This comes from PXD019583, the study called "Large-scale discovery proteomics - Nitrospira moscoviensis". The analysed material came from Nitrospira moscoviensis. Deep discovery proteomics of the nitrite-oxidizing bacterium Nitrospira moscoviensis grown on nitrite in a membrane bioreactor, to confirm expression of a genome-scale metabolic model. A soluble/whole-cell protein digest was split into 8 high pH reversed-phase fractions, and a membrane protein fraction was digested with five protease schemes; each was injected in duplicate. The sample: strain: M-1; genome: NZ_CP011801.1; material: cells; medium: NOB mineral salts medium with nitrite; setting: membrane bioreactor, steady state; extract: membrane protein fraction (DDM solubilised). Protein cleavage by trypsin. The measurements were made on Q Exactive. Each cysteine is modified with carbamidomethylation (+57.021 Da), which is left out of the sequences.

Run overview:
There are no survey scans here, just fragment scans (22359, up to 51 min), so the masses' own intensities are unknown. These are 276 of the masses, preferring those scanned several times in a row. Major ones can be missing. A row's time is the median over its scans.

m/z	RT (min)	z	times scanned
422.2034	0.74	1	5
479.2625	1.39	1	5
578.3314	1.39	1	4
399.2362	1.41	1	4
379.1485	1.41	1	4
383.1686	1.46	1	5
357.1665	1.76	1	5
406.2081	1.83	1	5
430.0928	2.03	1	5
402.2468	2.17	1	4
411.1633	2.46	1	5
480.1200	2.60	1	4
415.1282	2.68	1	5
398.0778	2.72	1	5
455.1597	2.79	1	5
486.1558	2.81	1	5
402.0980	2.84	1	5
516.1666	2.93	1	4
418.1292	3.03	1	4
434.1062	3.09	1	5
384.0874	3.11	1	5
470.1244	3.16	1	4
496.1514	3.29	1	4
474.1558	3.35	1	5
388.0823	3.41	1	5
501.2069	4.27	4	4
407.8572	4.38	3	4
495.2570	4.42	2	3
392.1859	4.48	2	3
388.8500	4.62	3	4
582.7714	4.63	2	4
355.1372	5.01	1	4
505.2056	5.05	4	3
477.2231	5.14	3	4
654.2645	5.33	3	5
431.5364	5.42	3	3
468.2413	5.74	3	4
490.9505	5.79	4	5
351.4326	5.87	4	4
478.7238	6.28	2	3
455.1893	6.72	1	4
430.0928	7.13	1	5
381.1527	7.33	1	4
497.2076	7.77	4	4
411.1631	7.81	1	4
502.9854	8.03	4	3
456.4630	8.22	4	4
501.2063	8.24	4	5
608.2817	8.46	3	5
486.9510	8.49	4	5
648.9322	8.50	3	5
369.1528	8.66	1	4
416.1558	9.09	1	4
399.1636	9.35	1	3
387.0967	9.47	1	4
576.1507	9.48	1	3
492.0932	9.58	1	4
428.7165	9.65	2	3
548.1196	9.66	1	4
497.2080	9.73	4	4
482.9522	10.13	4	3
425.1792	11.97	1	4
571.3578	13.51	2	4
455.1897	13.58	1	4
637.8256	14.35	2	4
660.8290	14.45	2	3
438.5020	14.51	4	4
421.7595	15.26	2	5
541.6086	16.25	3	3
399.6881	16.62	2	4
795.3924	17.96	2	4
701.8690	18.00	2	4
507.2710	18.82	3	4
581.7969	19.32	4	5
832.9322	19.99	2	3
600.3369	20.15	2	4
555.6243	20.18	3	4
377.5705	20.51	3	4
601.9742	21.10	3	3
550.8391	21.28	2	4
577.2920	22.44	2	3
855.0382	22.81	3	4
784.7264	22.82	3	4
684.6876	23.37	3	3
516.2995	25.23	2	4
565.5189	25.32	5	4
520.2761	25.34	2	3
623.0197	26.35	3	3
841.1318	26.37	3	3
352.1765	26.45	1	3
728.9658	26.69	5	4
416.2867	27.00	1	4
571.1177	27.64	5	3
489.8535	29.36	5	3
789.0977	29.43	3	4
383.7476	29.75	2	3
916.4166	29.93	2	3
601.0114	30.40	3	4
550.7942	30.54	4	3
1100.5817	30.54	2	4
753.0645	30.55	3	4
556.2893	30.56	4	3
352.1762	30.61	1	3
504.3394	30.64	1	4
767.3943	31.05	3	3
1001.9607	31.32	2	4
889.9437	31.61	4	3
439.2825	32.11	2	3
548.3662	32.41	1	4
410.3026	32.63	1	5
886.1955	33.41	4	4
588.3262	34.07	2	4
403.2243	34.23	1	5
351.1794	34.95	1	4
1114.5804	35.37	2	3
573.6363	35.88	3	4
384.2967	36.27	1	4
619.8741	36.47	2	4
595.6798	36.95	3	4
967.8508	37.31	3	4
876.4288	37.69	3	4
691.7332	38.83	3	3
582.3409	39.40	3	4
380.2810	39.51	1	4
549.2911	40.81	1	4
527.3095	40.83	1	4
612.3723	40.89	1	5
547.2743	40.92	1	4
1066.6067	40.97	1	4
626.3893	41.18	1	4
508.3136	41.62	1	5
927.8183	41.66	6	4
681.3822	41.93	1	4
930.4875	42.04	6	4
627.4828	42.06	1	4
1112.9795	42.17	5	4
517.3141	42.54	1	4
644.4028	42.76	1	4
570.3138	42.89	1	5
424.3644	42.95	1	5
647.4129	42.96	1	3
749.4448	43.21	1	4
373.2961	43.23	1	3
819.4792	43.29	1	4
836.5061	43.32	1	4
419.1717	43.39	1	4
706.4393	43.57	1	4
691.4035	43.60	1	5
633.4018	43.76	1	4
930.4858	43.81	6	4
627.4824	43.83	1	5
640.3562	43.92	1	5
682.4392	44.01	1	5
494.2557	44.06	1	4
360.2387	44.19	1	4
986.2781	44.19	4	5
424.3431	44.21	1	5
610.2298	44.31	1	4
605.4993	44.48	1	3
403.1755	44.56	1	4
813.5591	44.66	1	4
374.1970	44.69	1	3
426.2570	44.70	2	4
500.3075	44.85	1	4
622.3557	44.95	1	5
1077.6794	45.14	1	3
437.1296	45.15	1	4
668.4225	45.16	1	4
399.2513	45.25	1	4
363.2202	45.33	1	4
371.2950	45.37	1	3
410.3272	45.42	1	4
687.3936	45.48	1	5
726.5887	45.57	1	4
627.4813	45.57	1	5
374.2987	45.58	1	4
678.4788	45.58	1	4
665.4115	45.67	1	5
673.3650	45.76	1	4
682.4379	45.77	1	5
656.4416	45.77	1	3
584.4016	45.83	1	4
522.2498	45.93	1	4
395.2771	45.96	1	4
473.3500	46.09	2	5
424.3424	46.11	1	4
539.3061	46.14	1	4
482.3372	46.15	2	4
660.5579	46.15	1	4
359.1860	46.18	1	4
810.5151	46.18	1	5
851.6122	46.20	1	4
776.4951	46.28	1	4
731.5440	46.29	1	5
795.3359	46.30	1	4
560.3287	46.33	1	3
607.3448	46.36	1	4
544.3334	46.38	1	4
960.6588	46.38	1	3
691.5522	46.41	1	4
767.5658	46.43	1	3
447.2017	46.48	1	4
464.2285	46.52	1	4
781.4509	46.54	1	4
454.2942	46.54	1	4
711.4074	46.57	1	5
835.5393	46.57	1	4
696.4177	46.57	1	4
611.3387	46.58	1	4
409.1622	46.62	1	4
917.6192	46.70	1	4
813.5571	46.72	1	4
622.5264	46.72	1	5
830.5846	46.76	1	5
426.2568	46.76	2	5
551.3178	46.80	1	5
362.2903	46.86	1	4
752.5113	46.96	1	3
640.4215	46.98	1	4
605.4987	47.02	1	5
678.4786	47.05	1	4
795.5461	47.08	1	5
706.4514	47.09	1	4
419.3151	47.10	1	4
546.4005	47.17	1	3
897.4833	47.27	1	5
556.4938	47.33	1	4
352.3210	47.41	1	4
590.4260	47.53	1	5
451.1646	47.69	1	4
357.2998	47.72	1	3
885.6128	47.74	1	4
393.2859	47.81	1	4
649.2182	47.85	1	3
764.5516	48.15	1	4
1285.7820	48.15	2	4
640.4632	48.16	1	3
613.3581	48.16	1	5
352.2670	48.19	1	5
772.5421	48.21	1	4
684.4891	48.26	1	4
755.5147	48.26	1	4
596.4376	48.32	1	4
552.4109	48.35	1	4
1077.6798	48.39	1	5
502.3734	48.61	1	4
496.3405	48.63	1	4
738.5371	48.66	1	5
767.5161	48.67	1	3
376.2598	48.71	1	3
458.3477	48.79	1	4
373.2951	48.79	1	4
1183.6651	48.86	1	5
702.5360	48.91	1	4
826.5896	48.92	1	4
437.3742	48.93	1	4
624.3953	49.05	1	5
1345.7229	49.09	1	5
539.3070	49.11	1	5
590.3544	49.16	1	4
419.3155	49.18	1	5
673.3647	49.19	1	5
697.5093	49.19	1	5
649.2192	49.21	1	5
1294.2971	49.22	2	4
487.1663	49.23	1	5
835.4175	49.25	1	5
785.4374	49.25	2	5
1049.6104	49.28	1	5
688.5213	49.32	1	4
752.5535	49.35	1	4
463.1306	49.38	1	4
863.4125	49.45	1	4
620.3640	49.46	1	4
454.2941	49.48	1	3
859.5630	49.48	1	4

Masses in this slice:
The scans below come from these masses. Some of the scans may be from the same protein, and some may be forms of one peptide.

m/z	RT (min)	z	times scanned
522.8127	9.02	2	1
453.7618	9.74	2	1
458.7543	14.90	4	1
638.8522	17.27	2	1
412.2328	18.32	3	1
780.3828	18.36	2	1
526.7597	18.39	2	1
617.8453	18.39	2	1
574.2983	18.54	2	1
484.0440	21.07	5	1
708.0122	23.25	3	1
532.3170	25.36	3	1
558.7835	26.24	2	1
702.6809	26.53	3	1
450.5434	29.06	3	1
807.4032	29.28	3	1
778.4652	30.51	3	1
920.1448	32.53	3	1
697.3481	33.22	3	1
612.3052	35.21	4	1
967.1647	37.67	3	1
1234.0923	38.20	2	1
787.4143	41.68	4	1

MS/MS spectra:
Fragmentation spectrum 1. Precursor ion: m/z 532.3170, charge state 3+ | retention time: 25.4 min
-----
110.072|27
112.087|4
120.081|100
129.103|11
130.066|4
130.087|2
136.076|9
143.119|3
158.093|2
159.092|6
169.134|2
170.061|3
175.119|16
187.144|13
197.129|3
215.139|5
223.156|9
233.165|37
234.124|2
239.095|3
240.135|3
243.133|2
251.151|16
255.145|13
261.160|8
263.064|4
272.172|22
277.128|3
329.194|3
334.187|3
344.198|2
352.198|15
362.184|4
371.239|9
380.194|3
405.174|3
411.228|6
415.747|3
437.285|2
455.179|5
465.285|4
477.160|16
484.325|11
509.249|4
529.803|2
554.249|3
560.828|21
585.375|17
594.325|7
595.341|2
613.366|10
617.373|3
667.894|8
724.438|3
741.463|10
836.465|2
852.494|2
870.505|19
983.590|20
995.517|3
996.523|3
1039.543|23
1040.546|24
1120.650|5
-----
Ranked matches: {"FLTIHLEKELVPR": 0.99}
Source protein: Small ribosomal subunit protein bS6 (rpsF, A0A0K2G8Z5)
Fragment assignments: 110.072 immonium H | 112.087 immonium R-NH3 | 120.081 immonium F | 158.093 y1-NH3+ | 169.134 internal VP-CO | 175.119 y1+ | 187.144 internal LT-CO | 197.129 internal VP | 215.139 internal LT | 223.156 internal IH-CO | 233.165 a2+ | 243.133 internal LE | 251.151 internal IH | 255.145 y2-NH3+ | 261.160 b2+ | 272.172 y2+ | 334.187 internal TIH-H2O | 344.198 b3-H2O+ | 352.198 internal TIH | 362.184 internal HLE-H2O | 371.239 y3+ | 380.194 internal HLE | 465.285 internal LTIH | 484.325 y4+ | 560.828 y9++ | 613.366 y5+ | 617.373 y10++ | 667.894 y11++ | 724.438 y12++ | 741.463 y6+ | 836.465 b7-H2O+ | 852.494 y7-H2O+ | 870.505 y7+ | 983.590 y8+ | 1120.650 y9+

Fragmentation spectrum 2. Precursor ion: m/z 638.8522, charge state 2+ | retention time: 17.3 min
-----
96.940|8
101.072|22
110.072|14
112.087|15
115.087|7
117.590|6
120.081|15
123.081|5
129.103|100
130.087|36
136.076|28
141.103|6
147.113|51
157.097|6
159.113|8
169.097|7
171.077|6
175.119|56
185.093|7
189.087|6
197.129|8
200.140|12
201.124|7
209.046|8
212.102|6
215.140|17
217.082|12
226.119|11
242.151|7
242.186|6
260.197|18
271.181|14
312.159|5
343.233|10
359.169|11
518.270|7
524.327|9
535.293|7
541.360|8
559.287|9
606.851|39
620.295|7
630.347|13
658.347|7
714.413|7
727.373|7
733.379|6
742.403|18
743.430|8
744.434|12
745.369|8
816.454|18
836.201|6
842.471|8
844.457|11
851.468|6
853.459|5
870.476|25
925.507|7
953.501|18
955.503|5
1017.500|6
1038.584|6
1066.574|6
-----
Ranked matches: {"ELRETLQM[Oxidation]LK": 0.90}
Source protein: Lipoprotein (NITMOv2_4118, A0A0K2GHS3)
Fragment assignments: 101.072 immonium Q | 112.087 immonium R-NH3 | 129.103 y1-H2O+ | 130.087 y1-NH3+ | 147.113 y1+ | 215.140 a2+ | 242.186 y2-H2O+ | 260.197 y2+ | 343.233 y3-CH4SO+ | 518.270 y4-NH3+ | 535.293 y4+ | 606.851 prec-CH4SO++ | 630.347 prec-NH3++ | 714.413 a6+ | 742.403 b6+ | 842.471 a7+ | 870.476 b7+ | 953.501 b8-CH4SO+ | 1017.500 b8+
Further peaks fit a co-eluting peptide: RSDISVSVPSNTEPLRR (3+, m/z 638.35): 175.119 y1+ | 359.169 b3+ | 541.360 y4+ | 559.287 b5+ | 844.457 b8+

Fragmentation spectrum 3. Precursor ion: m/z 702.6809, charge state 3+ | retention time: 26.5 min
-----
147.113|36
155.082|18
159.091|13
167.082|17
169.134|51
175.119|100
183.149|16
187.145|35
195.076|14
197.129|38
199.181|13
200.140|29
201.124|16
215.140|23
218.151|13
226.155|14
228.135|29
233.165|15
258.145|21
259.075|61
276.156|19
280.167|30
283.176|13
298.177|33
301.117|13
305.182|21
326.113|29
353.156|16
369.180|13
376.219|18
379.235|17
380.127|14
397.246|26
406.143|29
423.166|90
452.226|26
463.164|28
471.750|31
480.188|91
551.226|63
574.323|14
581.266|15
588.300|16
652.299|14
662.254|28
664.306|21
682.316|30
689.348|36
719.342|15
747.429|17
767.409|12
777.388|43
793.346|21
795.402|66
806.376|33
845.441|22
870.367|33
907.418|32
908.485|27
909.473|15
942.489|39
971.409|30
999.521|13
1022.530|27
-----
Ranked matches: {"GASHVETLINLTSMM[Oxidation]EASAK": 0.95, "GASHVETLINLTSM[Oxidation]MEASAK": 0.05}
The site of the modification is ambiguous.
Source protein: Lipoprotein (NITMOv2_4118, A0A0K2GHS3)
Fragment assignments (first sequence): 147.113 y1+ | 200.140 y2-H2O+ | 201.124 y2-NH3+ | 218.151 y2+ | 305.182 y3+ | 353.156 b4+ | 376.219 y4+ | 452.226 b5+ | 581.266 b6+ | 588.300 y6-CH4SO+ | 652.299 y6+ | 664.306 b7-H2O+ | 682.316 b7+ | 719.342 y7-CH4SO+ | 767.409 a8+ | 777.388 b8-H2O+ | 795.402 b8+ | 806.376 y8-CH4SO+ | 870.367 y8+ | 907.418 y9-CH4SO+ | 908.485 b9+ | 971.409 y9+ | 1022.530 b10+

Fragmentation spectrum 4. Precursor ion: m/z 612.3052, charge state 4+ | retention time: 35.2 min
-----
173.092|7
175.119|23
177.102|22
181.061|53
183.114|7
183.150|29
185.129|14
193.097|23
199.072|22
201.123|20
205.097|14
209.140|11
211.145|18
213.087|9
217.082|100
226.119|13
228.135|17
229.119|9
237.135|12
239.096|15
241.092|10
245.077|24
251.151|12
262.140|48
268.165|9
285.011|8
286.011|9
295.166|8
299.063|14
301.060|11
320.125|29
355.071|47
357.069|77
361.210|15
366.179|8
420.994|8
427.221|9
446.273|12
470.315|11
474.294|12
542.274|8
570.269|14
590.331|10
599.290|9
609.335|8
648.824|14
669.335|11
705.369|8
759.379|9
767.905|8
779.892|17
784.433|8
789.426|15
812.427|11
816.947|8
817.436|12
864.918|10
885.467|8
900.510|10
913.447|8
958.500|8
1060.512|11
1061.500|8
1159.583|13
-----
Ranked matches: {"DEGFDIHVFDRNTPLTDIVDK": 0.90}
Source protein: ATP-citrate lyase, beta subunit (aclB, A0A0K2G827)
Fragment assignments: 217.082 a2+ | 245.077 b2+ | 262.140 y2+ | 295.166 y5++ | 320.125 internal GFD | 361.210 y3+ | 366.179 internal DIH | 427.221 internal PLTD | 474.294 y4+ | 816.947 y14++ | 885.467 y15++ | 900.510 y8+

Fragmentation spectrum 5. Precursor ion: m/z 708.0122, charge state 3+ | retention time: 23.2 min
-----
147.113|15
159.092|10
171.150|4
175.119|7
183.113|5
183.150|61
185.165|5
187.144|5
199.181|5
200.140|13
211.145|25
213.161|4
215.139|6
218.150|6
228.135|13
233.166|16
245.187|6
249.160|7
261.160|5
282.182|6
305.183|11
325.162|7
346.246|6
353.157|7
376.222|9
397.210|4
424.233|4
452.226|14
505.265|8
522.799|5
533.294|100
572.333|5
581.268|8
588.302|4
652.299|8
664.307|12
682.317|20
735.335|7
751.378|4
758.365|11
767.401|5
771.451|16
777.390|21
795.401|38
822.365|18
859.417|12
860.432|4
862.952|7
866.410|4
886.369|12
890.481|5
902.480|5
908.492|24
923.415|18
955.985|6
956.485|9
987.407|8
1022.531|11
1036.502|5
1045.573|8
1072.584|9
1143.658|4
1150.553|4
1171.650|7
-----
Relative to scan 3, this peptide measures about 15.99 Da heavier. The peaks in common include that scan's b8+, b9+, b10+, y1+, y2+, y3+, y4+ and y6+. Moved by the same mass: scan 3's y8+ to 886.369, y9+ to 987.407.
Ranked matches: {"GASHVETLINLTSM[Oxidation]M[Oxidation]EASAK": 0.99}
Source protein: Lipoprotein (NITMOv2_4118, A0A0K2GHS3)
Fragment assignments: 147.113 y1+ | 200.140 y2-H2O+ | 218.150 y2+ | 305.183 y3+ | 325.162 a4+ | 353.157 b4+ | 376.222 y4+ | 424.233 a5+ | 452.226 b5+ | 505.265 y5+ | 581.268 b6+ | 588.302 y6-CH4SO+ | 652.299 y6+ | 682.317 b7+ | 735.335 y7-CH4SO+ | 767.401 a8+ | 777.390 b8-H2O+ | 795.401 b8+ | 822.365 y8-CH4SO+ | 886.369 y8+ | 890.481 b9-H2O+ | 908.492 b9+ | 923.415 y9-CH4SO+ | 987.407 y9+ | 1022.531 b10+ | 1036.502 y10-CH4SO+

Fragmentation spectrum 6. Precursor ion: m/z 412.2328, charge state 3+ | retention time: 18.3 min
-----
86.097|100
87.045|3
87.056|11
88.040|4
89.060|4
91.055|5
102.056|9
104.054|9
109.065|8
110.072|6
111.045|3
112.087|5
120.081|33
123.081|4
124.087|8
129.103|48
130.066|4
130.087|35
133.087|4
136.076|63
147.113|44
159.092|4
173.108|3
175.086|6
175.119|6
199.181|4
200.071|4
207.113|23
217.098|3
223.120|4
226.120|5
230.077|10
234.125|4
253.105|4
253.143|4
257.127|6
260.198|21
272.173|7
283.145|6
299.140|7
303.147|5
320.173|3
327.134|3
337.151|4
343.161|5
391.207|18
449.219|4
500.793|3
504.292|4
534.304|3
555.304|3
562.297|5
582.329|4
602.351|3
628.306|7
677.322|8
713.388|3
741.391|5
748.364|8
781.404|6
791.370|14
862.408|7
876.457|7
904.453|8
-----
Ranked matches: {"AYRLEDNIIK": 0.99}
Source protein: Small ribosomal subunit protein bS6 (rpsF, A0A0K2G8Z5)
Fragment assignments: 86.097 immonium L/I | 87.056 immonium N | 88.040 immonium D | 102.056 immonium E | 112.087 immonium R-NH3 | 129.103 y1-H2O+ | 130.087 y1-NH3+ | 136.076 immonium Y | 147.113 y1+ | 207.113 a2+ | 217.098 b2-H2O+ | 230.077 internal DN | 260.198 y2+ | 320.173 internal YR | 343.161 internal DNI | 391.207 b3+ | 500.793 y8++ | 504.292 b4+ | 562.297 internal YRLE | 582.329 y9++ | 602.351 y5+ | 713.388 y6-H2O+ | 748.364 b6+ | 862.408 b7+

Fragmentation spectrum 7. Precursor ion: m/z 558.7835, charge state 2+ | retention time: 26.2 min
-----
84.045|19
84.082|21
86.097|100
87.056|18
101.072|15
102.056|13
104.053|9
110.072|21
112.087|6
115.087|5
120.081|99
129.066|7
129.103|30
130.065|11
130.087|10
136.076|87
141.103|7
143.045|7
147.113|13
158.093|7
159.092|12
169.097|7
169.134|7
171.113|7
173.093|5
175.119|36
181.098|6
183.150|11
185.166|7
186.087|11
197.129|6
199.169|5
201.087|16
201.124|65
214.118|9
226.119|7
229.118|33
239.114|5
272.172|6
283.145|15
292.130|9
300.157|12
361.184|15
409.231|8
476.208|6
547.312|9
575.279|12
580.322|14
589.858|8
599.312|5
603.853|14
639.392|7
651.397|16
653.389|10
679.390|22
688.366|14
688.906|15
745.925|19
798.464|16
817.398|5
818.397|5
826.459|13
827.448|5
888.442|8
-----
Ranked matches: {"EADIGIAGGEGK": 0.65, "something else": 0.35}
Source protein: 4-hydroxy-3-methylbut-2-en-1-yl diphosphate synthase (flavodoxin) (ispG, A0A0K2G879), if the peptide is right
Fragment assignments: 84.045 immonium E-H2O | 84.082 immonium K-NH3 | 86.097 immonium L/I | 102.056 a1+ | 129.103 y1-H2O+ | 130.087 y1-NH3+ | 147.113 y1+ | 173.093 a2+ | 201.087 b2+ | 599.312 b6+ | 688.366 y8+

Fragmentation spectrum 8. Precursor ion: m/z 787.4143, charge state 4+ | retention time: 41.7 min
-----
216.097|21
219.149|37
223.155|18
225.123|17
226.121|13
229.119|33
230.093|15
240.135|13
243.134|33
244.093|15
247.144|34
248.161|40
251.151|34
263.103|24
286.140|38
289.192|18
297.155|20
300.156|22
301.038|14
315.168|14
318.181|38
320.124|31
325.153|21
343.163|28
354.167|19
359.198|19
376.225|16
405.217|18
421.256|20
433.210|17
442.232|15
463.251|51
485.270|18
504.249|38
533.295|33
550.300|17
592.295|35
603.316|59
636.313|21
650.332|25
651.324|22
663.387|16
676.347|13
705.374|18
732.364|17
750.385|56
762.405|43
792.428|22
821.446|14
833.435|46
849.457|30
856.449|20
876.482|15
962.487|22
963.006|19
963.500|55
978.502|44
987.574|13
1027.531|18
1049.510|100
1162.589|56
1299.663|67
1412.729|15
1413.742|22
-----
Ranked matches: {"VADFGIFVELEGGVEGLIHISEAGLESQTK as its M+2 isotope": 0.99}
Source protein: Small ribosomal subunit protein bS1 (rpsA, A0A0K2G782)
Fragment assignments: 216.097 internal SQ | 219.149 internal FV-CO | 223.155 internal IH-CO | 225.123 internal EL-H2O | 229.119 internal VE | 243.134 internal EL | 244.093 internal EGG | 247.144 internal FV | 248.161 y2+ | 251.151 internal IH | 263.103 internal DF | 286.140 b3+ | 300.156 internal LEG | 318.181 internal FGI | 320.124 internal DFG | 343.163 internal EGGV | 359.198 y3-NH3+ | 376.225 y3+ | 405.217 a4+ | 421.256 internal GLIH | 433.210 b4+ | 463.251 y4+ | 592.295 y5+ | 603.316 b6+ | 650.332 y12++ | 705.374 y6+ | 732.364 b7-H2O+ | 750.385 b7+ | 762.405 y7+ | 833.435 y8+ | 849.457 b8+ | 856.449 y16++ | 962.487 y9+ | 963.006 y19++ | 963.500 y19++ M+1 | 978.502 b9+ | 1027.531 y20++ | 1049.510 y10+ | 1162.589 y11+ | 1299.663 y12+ | 1412.729 y13+ | 1413.742 y13+ M+1

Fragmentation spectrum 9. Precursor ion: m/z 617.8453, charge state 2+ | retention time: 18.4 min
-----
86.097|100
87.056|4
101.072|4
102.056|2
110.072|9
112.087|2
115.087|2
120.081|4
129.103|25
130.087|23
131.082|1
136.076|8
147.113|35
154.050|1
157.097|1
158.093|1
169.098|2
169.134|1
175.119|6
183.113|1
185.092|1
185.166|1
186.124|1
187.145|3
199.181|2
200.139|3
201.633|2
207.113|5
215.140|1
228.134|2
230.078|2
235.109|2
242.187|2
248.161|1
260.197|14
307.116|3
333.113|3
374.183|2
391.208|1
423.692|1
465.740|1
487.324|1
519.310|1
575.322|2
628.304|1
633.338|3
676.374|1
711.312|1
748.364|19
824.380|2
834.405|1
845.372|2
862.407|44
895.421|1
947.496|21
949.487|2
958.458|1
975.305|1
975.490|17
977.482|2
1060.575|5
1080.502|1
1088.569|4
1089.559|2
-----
Same neutral mass as scan 6, at another charge and at about the same time. Shared peaks include scan 6's b3+, b6+, b7+, y1+ and y2+.
Ranked matches: {"AYRLEDNIIK": 0.99}
Source protein: Small ribosomal subunit protein bS6 (rpsF, A0A0K2G8Z5)
Fragment assignments: 86.097 immonium L/I | 87.056 immonium N | 102.056 immonium E | 112.087 immonium R-NH3 | 129.103 y1-H2O+ | 130.087 y1-NH3+ | 136.076 immonium Y | 147.113 y1+ | 200.139 internal NI-CO | 207.113 a2+ | 228.134 internal NI | 230.078 internal DN | 235.109 b2+ | 242.187 y2-H2O+ | 260.197 y2+ | 374.183 b3-NH3+ | 391.208 b3+ | 487.324 y4+ | 633.338 b5+ | 748.364 b6+ | 845.372 b7-NH3+ | 862.407 b7+ | 947.496 a8+ | 958.458 b8-NH3+ | 975.490 b8+ | 1060.575 a9+ | 1088.569 b9+

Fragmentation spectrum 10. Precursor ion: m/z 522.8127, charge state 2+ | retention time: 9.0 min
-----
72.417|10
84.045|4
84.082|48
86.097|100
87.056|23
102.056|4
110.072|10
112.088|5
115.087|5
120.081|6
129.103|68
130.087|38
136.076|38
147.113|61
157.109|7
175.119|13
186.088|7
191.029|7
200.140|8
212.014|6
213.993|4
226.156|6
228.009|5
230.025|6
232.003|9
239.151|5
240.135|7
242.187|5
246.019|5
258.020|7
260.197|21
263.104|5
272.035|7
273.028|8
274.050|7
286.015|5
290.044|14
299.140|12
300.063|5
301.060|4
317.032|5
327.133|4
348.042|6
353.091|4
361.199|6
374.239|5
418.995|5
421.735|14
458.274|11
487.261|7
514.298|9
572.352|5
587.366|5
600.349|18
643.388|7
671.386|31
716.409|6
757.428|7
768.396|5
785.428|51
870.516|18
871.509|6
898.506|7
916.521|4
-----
Ranked matches: {"RQTTLANLK": 0.99}
Source protein: Small ribosomal subunit protein bS1 (rpsA, A0A0K2G782)
Fragment assignments: 84.045 immonium Q-NH3 | 84.082 immonium K-NH3 | 86.097 immonium L/I | 87.056 immonium N | 112.088 immonium R-NH3 | 129.103 y1-H2O+ | 130.087 y1-NH3+ | 147.113 y1+ | 186.088 internal AN | 242.187 y2-H2O+ | 260.197 y2+ | 374.239 y3+ | 487.261 b4+ | 514.298 prec-NH3++ | 572.352 a5+ | 600.349 b5+ | 643.388 a6+ | 671.386 b6+ | 757.428 a7+ | 768.396 b7-NH3+ | 785.428 b7+ | 870.516 y8-H2O+ | 898.506 b8+

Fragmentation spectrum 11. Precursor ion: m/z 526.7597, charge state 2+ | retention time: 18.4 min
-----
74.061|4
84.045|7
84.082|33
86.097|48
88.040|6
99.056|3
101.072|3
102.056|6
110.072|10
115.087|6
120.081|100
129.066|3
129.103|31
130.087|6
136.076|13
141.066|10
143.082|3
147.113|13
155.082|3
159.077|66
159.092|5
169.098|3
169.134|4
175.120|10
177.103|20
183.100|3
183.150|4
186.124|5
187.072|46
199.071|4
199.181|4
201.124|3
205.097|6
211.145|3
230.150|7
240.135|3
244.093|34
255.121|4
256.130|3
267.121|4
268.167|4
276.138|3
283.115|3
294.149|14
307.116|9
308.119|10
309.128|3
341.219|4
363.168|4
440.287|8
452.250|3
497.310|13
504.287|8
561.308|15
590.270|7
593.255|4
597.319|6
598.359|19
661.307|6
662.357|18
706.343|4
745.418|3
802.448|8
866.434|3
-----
Ranked matches: {"DAGFTGPLM[Oxidation]K": 0.99}
Source protein: ATP-citrate lyase, beta subunit (aclB, A0A0K2G827)
Fragment assignments: 74.061 immonium T | 84.082 immonium K-NH3 | 86.097 immonium L/I | 88.040 a1+ | 101.072 internal AG-CO | 120.081 immonium F | 129.066 internal AG | 129.103 y1-H2O+ | 130.087 y1-NH3+ | 147.113 y1+ | 155.082 internal GP | 159.077 a2+ | 177.103 internal GF-CO | 183.150 internal PL-CO | 187.072 b2+ | 205.097 internal GF | 211.145 internal PL | 230.150 y2-CH4SO+ | 244.093 b3+ | 256.130 internal TGP | 268.167 internal GPL | 276.138 y2-H2O+ | 294.149 y2+ | 363.168 internal GFTG | 440.287 y4-CH4SO+ | 497.310 y5-CH4SO+ | 504.287 y4+ | 561.308 y5+ | 598.359 y6-CH4SO+ | 662.357 y6+ | 802.448 y8-CH4SO+

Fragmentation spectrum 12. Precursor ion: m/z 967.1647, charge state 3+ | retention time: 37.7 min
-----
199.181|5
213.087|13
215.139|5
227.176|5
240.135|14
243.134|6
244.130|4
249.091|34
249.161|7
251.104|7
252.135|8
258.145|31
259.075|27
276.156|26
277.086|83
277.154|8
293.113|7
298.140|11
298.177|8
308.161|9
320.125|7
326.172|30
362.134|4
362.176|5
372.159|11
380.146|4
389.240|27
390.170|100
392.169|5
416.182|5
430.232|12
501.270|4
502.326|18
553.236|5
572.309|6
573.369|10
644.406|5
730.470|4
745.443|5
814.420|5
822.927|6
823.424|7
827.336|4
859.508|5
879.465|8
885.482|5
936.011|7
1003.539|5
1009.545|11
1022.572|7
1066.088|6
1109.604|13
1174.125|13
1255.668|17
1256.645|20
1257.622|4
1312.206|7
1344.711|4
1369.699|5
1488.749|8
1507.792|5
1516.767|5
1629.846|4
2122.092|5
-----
Ranked matches: {"M[Oxidation]ELYESLFIIRPSVSDEETAALIEK": 0.99}
Source protein: Small ribosomal subunit protein bS6 (rpsF, A0A0K2G8Z5)
Fragment assignments: 199.181 internal II-CO | 213.087 b2-CH4SO+ | 215.139 internal EL-CO | 227.176 internal II | 243.134 internal EL | 244.130 internal TAA | 249.091 a2+ | 249.161 internal LY-CO | 258.145 y2-H2O+ | 259.075 b2-H2O+ | 276.156 y2+ | 277.086 b2+ | 277.154 internal LY | 293.113 internal YE | 326.172 b3-CH4SO+ | 362.134 internal YES-H2O | 362.176 a3+ | 372.159 b3-H2O+ | 380.146 internal YES | 389.240 y3+ | 390.170 b3+ | 502.326 y4+ | 553.236 b4+ | 644.406 y6+ | 745.443 y7+ | 814.420 y15-NH3++ | 822.927 y15++ | 823.424 y15++ M+1 | 879.465 y16++ | 936.011 y17++ | 1003.539 y9+ | 1009.545 y18++ | 1066.088 y19++ | 1109.604 y20++ | 1174.125 y21++ | 1255.668 y22++ | 1312.206 y23++ | 1488.749 y14+

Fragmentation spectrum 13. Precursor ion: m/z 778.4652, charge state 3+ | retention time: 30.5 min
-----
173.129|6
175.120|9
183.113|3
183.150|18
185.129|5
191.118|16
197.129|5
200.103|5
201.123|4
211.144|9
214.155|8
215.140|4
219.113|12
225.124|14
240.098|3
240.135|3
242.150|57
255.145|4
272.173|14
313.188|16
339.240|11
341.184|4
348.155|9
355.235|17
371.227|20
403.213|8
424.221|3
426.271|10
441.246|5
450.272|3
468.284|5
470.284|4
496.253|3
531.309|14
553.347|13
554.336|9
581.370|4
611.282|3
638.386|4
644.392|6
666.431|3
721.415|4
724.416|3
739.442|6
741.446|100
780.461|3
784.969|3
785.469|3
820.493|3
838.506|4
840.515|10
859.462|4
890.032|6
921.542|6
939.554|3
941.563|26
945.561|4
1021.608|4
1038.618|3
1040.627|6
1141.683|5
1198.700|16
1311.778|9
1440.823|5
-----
Ranked matches: not identified
Several fragments fit a peptide of similar m/z: IQLAQPIKELGTVTVPIKMPR (3+, m/z 778.13): 175.120 y1+ | 242.150 b2+ | 272.173 y2+ | 355.235 b3+ | 403.213 y3+ | 426.271 b4+ | 531.309 y4+ | 644.392 y5+ | 741.446 y6+ | 840.515 y7+ | 941.563 y8+ | 1021.608 b9+ | 1040.627 y9+ | 1141.683 y10+ | 1198.700 y11+ | 1311.778 y12+ | 1440.823 y13+

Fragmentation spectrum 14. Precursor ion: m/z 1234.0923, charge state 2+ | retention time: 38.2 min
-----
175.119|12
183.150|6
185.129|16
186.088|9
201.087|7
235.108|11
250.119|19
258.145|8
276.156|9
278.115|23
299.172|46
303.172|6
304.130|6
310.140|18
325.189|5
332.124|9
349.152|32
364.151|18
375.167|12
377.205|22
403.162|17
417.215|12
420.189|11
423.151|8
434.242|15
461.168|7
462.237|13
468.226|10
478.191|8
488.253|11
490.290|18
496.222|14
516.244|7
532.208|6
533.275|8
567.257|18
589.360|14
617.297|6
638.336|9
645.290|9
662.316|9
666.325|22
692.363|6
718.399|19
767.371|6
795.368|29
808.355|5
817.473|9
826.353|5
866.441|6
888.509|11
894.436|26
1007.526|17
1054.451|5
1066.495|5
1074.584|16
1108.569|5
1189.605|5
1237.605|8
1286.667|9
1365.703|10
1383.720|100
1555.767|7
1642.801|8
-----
Ranked matches: {"LANYAEYSGDPPDWAVEVLTEK": 0.99}
Source protein: ATP-citrate lyase, beta subunit (aclB, A0A0K2G827)
Fragment assignments: 185.129 b2+ | 186.088 internal AN | 201.087 internal AE | 235.108 internal YA | 250.119 internal NY-CO | 258.145 y2-H2O+ | 276.156 y2+ | 278.115 internal NY | 299.172 b3+ | 310.140 internal DPP | 349.152 internal ANY | 364.151 internal YAE | 377.205 y3+ | 420.189 internal ANYA | 423.151 internal YSGD | 434.242 a4+ | 462.237 b4+ | 490.290 y4+ | 496.222 internal PPDW | 516.244 b5-NH3+ | 533.275 b5+ | 567.257 internal PPDWA | 589.360 y5+ | 645.290 b6-NH3+ | 662.316 b6+ | 666.325 internal PPDWAV | 692.363 y12++ | 718.399 y6+ | 808.355 b7-NH3+ | 817.473 y7+ | 888.509 y8+ | 894.436 y16-H2O++ | 1074.584 y9+ | 1189.605 y10+ | 1286.667 y11+ | 1365.703 y12-H2O+ | 1383.720 y12+ | 1555.767 y14+ | 1642.801 y15+

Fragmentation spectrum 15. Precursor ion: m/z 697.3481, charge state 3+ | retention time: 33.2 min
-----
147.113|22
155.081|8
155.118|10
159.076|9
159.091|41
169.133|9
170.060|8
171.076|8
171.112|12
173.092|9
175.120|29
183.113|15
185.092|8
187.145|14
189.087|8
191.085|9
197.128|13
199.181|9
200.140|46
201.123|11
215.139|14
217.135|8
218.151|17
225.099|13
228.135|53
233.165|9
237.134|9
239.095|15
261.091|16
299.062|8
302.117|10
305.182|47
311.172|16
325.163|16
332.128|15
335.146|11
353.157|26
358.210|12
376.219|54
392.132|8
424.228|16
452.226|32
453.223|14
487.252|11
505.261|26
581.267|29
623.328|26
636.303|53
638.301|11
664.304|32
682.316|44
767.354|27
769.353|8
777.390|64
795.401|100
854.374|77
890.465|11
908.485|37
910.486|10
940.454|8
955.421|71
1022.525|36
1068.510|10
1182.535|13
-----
Compared with scan 3, this peptide measures about 16.00 Da lighter. The peaks in common include scan 3's b7+, b8+, b9+, b10+, y1+, y2+, y3+ and y4+. Shifted by that mass: scan 3's y6+ to 636.303, y8+ to 854.374, y9+ to 955.421.
Ranked matches: {"GASHVETLINLTSMMEASAK": 0.99}
Source protein: Lipoprotein (NITMOv2_4118, A0A0K2GHS3)
Fragment assignments: 147.113 y1+ | 159.076 internal AS | 171.076 internal TS-H2O | 187.145 internal TL-CO | 189.087 internal TS | 197.128 internal TL-H2O | 200.140 y2-H2O+ | 201.123 y2-NH3+ | 215.139 internal TL | 218.151 y2+ | 225.099 internal SH | 228.135 internal IN | 237.134 internal HV | 261.091 internal ME | 305.182 y3+ | 325.163 a4+ | 332.128 internal MEA | 335.146 b4-H2O+ | 353.157 b4+ | 358.210 y4-H2O+ | 376.219 y4+ | 392.132 internal MME | 424.228 a5+ | 452.226 b5+ | 487.252 y5-H2O+ | 505.261 y5+ | 581.267 b6+ | 636.303 y6+ | 664.304 b7-H2O+ | 682.316 b7+ | 777.390 b8-H2O+ | 795.401 b8+ | 854.374 y8+ | 908.485 b9+ | 955.421 y9+ | 1022.525 b10+ | 1068.510 y10+

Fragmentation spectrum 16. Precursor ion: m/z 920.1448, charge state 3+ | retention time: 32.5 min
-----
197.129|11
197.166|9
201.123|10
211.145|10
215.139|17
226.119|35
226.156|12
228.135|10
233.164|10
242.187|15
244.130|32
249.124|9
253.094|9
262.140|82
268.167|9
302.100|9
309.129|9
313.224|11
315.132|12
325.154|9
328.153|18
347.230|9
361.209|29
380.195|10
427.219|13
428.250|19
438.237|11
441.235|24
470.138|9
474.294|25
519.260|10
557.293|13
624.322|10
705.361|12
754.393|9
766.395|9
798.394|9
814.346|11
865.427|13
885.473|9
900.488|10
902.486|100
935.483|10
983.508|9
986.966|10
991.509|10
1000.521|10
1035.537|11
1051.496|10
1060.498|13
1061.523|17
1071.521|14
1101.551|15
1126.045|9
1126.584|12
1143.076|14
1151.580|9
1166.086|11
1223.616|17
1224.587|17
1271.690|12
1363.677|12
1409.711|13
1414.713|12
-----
Compared with scan 4, this peptide measures about 312.22 Da heavier. Recurring here: scan 4's y2+, y3+, y4+ and y15++. Shifted by that mass: scan 4's b2+ to 557.293 (b5+ here).
Ranked matches: {"ALKDEGFDIHVFDRNTPLTDIVDK": 0.90}
Source protein: ATP-citrate lyase, beta subunit (aclB, A0A0K2G827)
Fragment assignments: 244.130 y2-H2O+ | 262.140 y2+ | 302.100 internal DEG | 313.224 b3+ | 361.209 y3+ | 427.219 internal PLTD | 428.250 b4+ | 474.294 y4+ | 557.293 b5+ | 885.473 y15++ | 1101.551 y19++ | 1143.076 b20++ | 1166.086 y20++ | 1223.616 y21++ | 1271.690 y11+

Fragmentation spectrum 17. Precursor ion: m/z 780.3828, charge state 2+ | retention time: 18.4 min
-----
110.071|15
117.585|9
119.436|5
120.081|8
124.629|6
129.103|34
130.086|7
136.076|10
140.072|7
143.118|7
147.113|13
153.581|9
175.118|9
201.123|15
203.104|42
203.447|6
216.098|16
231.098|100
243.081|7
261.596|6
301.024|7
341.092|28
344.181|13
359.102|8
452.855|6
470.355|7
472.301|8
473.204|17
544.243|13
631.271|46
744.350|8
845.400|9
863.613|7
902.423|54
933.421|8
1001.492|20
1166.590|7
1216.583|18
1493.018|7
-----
Ranked matches: no reliable match

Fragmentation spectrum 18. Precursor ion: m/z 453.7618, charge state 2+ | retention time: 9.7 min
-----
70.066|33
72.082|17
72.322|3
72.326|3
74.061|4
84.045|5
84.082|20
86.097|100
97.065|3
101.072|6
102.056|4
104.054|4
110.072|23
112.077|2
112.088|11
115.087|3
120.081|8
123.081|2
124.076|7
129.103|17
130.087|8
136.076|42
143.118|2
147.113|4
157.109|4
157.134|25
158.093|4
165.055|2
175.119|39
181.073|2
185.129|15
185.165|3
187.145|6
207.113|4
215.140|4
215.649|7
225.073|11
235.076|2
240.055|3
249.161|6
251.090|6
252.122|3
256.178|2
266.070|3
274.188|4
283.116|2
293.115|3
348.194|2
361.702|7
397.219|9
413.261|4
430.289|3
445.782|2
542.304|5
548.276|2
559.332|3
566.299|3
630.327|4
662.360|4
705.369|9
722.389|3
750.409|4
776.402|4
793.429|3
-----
Ranked matches: {"LAYEVRR": 0.98}
Source protein: Small ribosomal subunit protein bS6 (rpsF, A0A0K2G8Z5)
Fragment assignments: 72.082 immonium V | 84.045 immonium E-H2O | 86.097 immonium L/I | 102.056 immonium E | 112.088 immonium R-NH3 | 136.076 immonium Y | 157.109 y1-H2O+ | 157.134 a2+ | 158.093 y1-NH3+ | 175.119 y1+ | 185.129 b2+ | 256.178 internal VR | 293.115 internal YE | 348.194 b3+ | 361.702 y5++ | 397.219 y6++ | 413.261 y3-NH3+ | 430.289 y3+ | 542.304 y4-NH3+ | 559.332 y4+ | 705.369 y5-NH3+ | 722.389 y5+ | 776.402 y6-NH3+ | 793.429 y6+

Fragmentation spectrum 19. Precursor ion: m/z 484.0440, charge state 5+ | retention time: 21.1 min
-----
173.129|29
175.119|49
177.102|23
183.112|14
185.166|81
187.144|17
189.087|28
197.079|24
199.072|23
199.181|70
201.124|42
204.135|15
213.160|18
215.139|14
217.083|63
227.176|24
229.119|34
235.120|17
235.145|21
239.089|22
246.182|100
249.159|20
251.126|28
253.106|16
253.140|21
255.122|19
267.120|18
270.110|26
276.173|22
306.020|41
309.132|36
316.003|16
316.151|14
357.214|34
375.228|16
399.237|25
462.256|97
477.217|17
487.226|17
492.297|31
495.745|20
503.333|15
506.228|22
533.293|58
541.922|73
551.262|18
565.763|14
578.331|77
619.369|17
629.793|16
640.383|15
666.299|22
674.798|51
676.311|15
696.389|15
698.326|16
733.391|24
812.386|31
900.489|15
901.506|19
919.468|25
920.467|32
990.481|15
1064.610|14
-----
Ranked matches: {"FKDDQPQRDQHLDLFASEVK": 0.99}
Source protein: Lipoprotein (NITMOv2_4118, A0A0K2GHS3)
Fragment assignments: 246.182 y2+ | 276.173 b2+ | 309.132 b5-NH3++ | 316.151 internal SEV | 357.214 y3-H2O+ | 375.228 y3+ | 462.256 y4+ | 506.228 b4+ | 533.293 y5+ | 541.922 b13+++ | 565.763 b9++ | 629.793 b10++ | 698.326 b11++ | 812.386 b13++

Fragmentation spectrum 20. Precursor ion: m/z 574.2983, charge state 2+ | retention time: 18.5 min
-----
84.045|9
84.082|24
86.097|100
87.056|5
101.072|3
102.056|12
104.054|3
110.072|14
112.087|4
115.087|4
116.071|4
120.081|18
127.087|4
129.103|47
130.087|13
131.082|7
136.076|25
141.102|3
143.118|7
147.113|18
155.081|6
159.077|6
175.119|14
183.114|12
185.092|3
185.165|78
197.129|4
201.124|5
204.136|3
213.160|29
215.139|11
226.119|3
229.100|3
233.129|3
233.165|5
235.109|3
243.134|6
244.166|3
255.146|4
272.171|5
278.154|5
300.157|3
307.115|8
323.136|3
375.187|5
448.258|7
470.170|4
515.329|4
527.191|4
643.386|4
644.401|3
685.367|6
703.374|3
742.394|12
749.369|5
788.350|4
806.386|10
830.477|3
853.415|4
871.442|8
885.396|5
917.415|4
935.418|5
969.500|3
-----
Ranked matches: {"VLEGPGM[Oxidation]GLMK": 0.99}
Source protein: ATP-citrate lyase, beta subunit (aclB, A0A0K2G827)
Fragment assignments: 84.045 immonium E-H2O | 84.082 immonium K-NH3 | 86.097 immonium L/I | 102.056 immonium E | 104.054 immonium M | 127.087 internal GP-CO | 129.103 y1-H2O+ | 130.087 y1-NH3+ | 147.113 y1+ | 155.081 internal GP | 185.165 a2+ | 213.160 b2+ | 215.139 internal LE-CO | 243.134 internal LE | 278.154 y2+ | 300.157 internal LEG | 375.187 y7++ | 448.258 y4+ | 685.367 y7-CH4SO+ | 742.394 y8-CH4SO+ | 749.369 y7+ | 806.386 y8+ | 917.415 y9-H2O+ | 935.418 y9+

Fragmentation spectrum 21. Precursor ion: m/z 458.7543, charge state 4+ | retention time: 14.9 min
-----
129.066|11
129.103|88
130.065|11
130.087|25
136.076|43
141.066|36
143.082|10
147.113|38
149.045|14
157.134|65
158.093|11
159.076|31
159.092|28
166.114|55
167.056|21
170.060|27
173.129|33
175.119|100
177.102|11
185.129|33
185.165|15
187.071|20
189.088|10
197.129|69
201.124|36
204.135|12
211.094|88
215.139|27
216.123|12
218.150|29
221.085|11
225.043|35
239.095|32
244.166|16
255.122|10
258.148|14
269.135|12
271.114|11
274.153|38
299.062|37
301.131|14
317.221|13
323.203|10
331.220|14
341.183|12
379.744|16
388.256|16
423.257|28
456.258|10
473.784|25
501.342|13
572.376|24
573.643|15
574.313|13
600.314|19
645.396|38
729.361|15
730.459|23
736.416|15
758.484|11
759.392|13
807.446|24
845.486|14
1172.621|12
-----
Ranked matches: {"IALSLREHHLDTDRR": 0.90}
Source protein: Small ribosomal subunit protein bS1 (rpsA, A0A0K2G782)
Fragment assignments: 157.134 a2+ | 158.093 y1-NH3+ | 166.114 y2++ | 175.119 y1+ | 185.129 b2+ | 274.153 y4++ | 331.220 y2+ | 573.643 y14+++ | 759.392 y12-NH3++

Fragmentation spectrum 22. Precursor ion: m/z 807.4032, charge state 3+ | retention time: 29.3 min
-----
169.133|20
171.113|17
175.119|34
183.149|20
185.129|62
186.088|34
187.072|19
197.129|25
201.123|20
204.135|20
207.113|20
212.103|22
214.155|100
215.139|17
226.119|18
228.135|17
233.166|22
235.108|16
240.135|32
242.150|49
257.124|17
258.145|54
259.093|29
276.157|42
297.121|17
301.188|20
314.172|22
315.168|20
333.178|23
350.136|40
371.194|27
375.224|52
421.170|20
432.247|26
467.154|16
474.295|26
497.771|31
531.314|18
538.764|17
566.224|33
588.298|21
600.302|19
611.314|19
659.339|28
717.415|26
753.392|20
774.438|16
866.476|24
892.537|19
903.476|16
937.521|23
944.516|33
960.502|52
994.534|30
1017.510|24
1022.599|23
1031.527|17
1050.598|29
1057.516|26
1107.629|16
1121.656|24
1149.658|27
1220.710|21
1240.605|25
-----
Ranked matches: not identified

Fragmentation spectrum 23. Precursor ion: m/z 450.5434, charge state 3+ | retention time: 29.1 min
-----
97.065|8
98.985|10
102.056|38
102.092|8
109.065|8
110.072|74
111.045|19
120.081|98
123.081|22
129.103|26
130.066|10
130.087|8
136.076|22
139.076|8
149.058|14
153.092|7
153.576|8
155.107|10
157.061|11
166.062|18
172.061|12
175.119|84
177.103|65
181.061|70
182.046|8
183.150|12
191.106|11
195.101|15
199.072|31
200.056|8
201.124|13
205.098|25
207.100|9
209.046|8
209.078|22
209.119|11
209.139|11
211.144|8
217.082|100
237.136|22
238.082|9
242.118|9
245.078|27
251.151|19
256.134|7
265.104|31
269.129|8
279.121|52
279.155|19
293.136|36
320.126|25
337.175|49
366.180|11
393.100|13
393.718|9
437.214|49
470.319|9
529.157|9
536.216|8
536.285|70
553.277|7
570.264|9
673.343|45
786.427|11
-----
Ranked matches: {"DEGFDIHVFDR": 0.99}
Source protein: ATP-citrate lyase, beta subunit (aclB, A0A0K2G827)
Fragment assignments: 102.056 immonium E | 110.072 immonium H | 120.081 immonium F | 175.119 y1+ | 177.103 internal GF-CO | 205.098 internal GF | 209.139 internal HV-CO | 217.082 a2+ | 237.136 internal HV | 245.078 b2+ | 251.151 internal IH | 320.126 internal GFD | 337.175 y5++ | 366.180 internal DIH | 393.718 y6++ | 437.214 y3+ | 536.285 y4+ | 553.277 y9++ | 673.343 y5+ | 786.427 y6+

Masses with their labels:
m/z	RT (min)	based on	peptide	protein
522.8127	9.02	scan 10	RQTTLANLK	rpsA
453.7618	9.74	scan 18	LAYEVRR	rpsF
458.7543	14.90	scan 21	IALSLREHHLDTDRR	rpsA
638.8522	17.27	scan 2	ELRETLQM[Oxidation]LK	Lipoprotein (A0A0K2GHS3)
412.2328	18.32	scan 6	AYRLEDNIIK	rpsF
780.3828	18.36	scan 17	unknown	-
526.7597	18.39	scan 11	DAGFTGPLM[Oxidation]K	aclB
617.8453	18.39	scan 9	AYRLEDNIIK	rpsF
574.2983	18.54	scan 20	VLEGPGM[Oxidation]GLMK	aclB
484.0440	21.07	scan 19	FKDDQPQRDQHLDLFASEVK	Lipoprotein (A0A0K2GHS3)
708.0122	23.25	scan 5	GASHVETLINLTSM[Oxidation]M[Oxidation]EASAK	Lipoprotein (A0A0K2GHS3)
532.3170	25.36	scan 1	FLTIHLEKELVPR	rpsF
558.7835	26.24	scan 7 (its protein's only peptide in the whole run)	EADIGIAGGEGK (uncertain)	ispG, if the peptide is right (rests on one peptide)
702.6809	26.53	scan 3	GASHVETLINLTSMM[Oxidation]EASAK (site uncertain)	Lipoprotein (A0A0K2GHS3)
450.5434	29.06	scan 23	DEGFDIHVFDR	aclB
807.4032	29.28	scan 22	unknown	-
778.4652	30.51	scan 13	unknown	-
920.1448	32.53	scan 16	ALKDEGFDIHVFDRNTPLTDIVDK	aclB
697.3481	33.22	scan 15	GASHVETLINLTSMMEASAK	Lipoprotein (A0A0K2GHS3)
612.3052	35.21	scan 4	DEGFDIHVFDRNTPLTDIVDK	aclB
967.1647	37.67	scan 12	M[Oxidation]ELYESLFIIRPSVSDEETAALIEK	rpsF
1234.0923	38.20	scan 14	LANYAEYSGDPPDWAVEVLTEK	aclB
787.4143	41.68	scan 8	VADFGIFVELEGGVEGLIHISEAGLESQTK as its M+2 isotope	rpsA

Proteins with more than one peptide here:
- Scans 1, 6, 9, 12 and 18: 4 peptides of Small ribosomal subunit protein bS6 (rpsF, A0A0K2G8Z5). These scans cover residues 1-25, 48-54 and 78-100 of its 115 residues.
- Scans 2, 3, 5, 15 and 19: 3 peptides of Lipoprotein (NITMOv2_4118, A0A0K2GHS3). These scans cover residues 37-56 and 115-144 of its 144 residues.
- Scans 4, 11, 14, 16, 20 and 23: 6 peptides of ATP-citrate lyase, beta subunit (aclB, A0A0K2G827). These scans cover residues 4-14, 157-166, 285-306 and 371-394 of its 398 residues.
- Scans 8, 10 and 21: 3 peptides of Small ribosomal subunit protein bS1 (rpsA, A0A0K2G782). These scans cover residues 190-198, 470-499 and 524-538 of its 569 residues.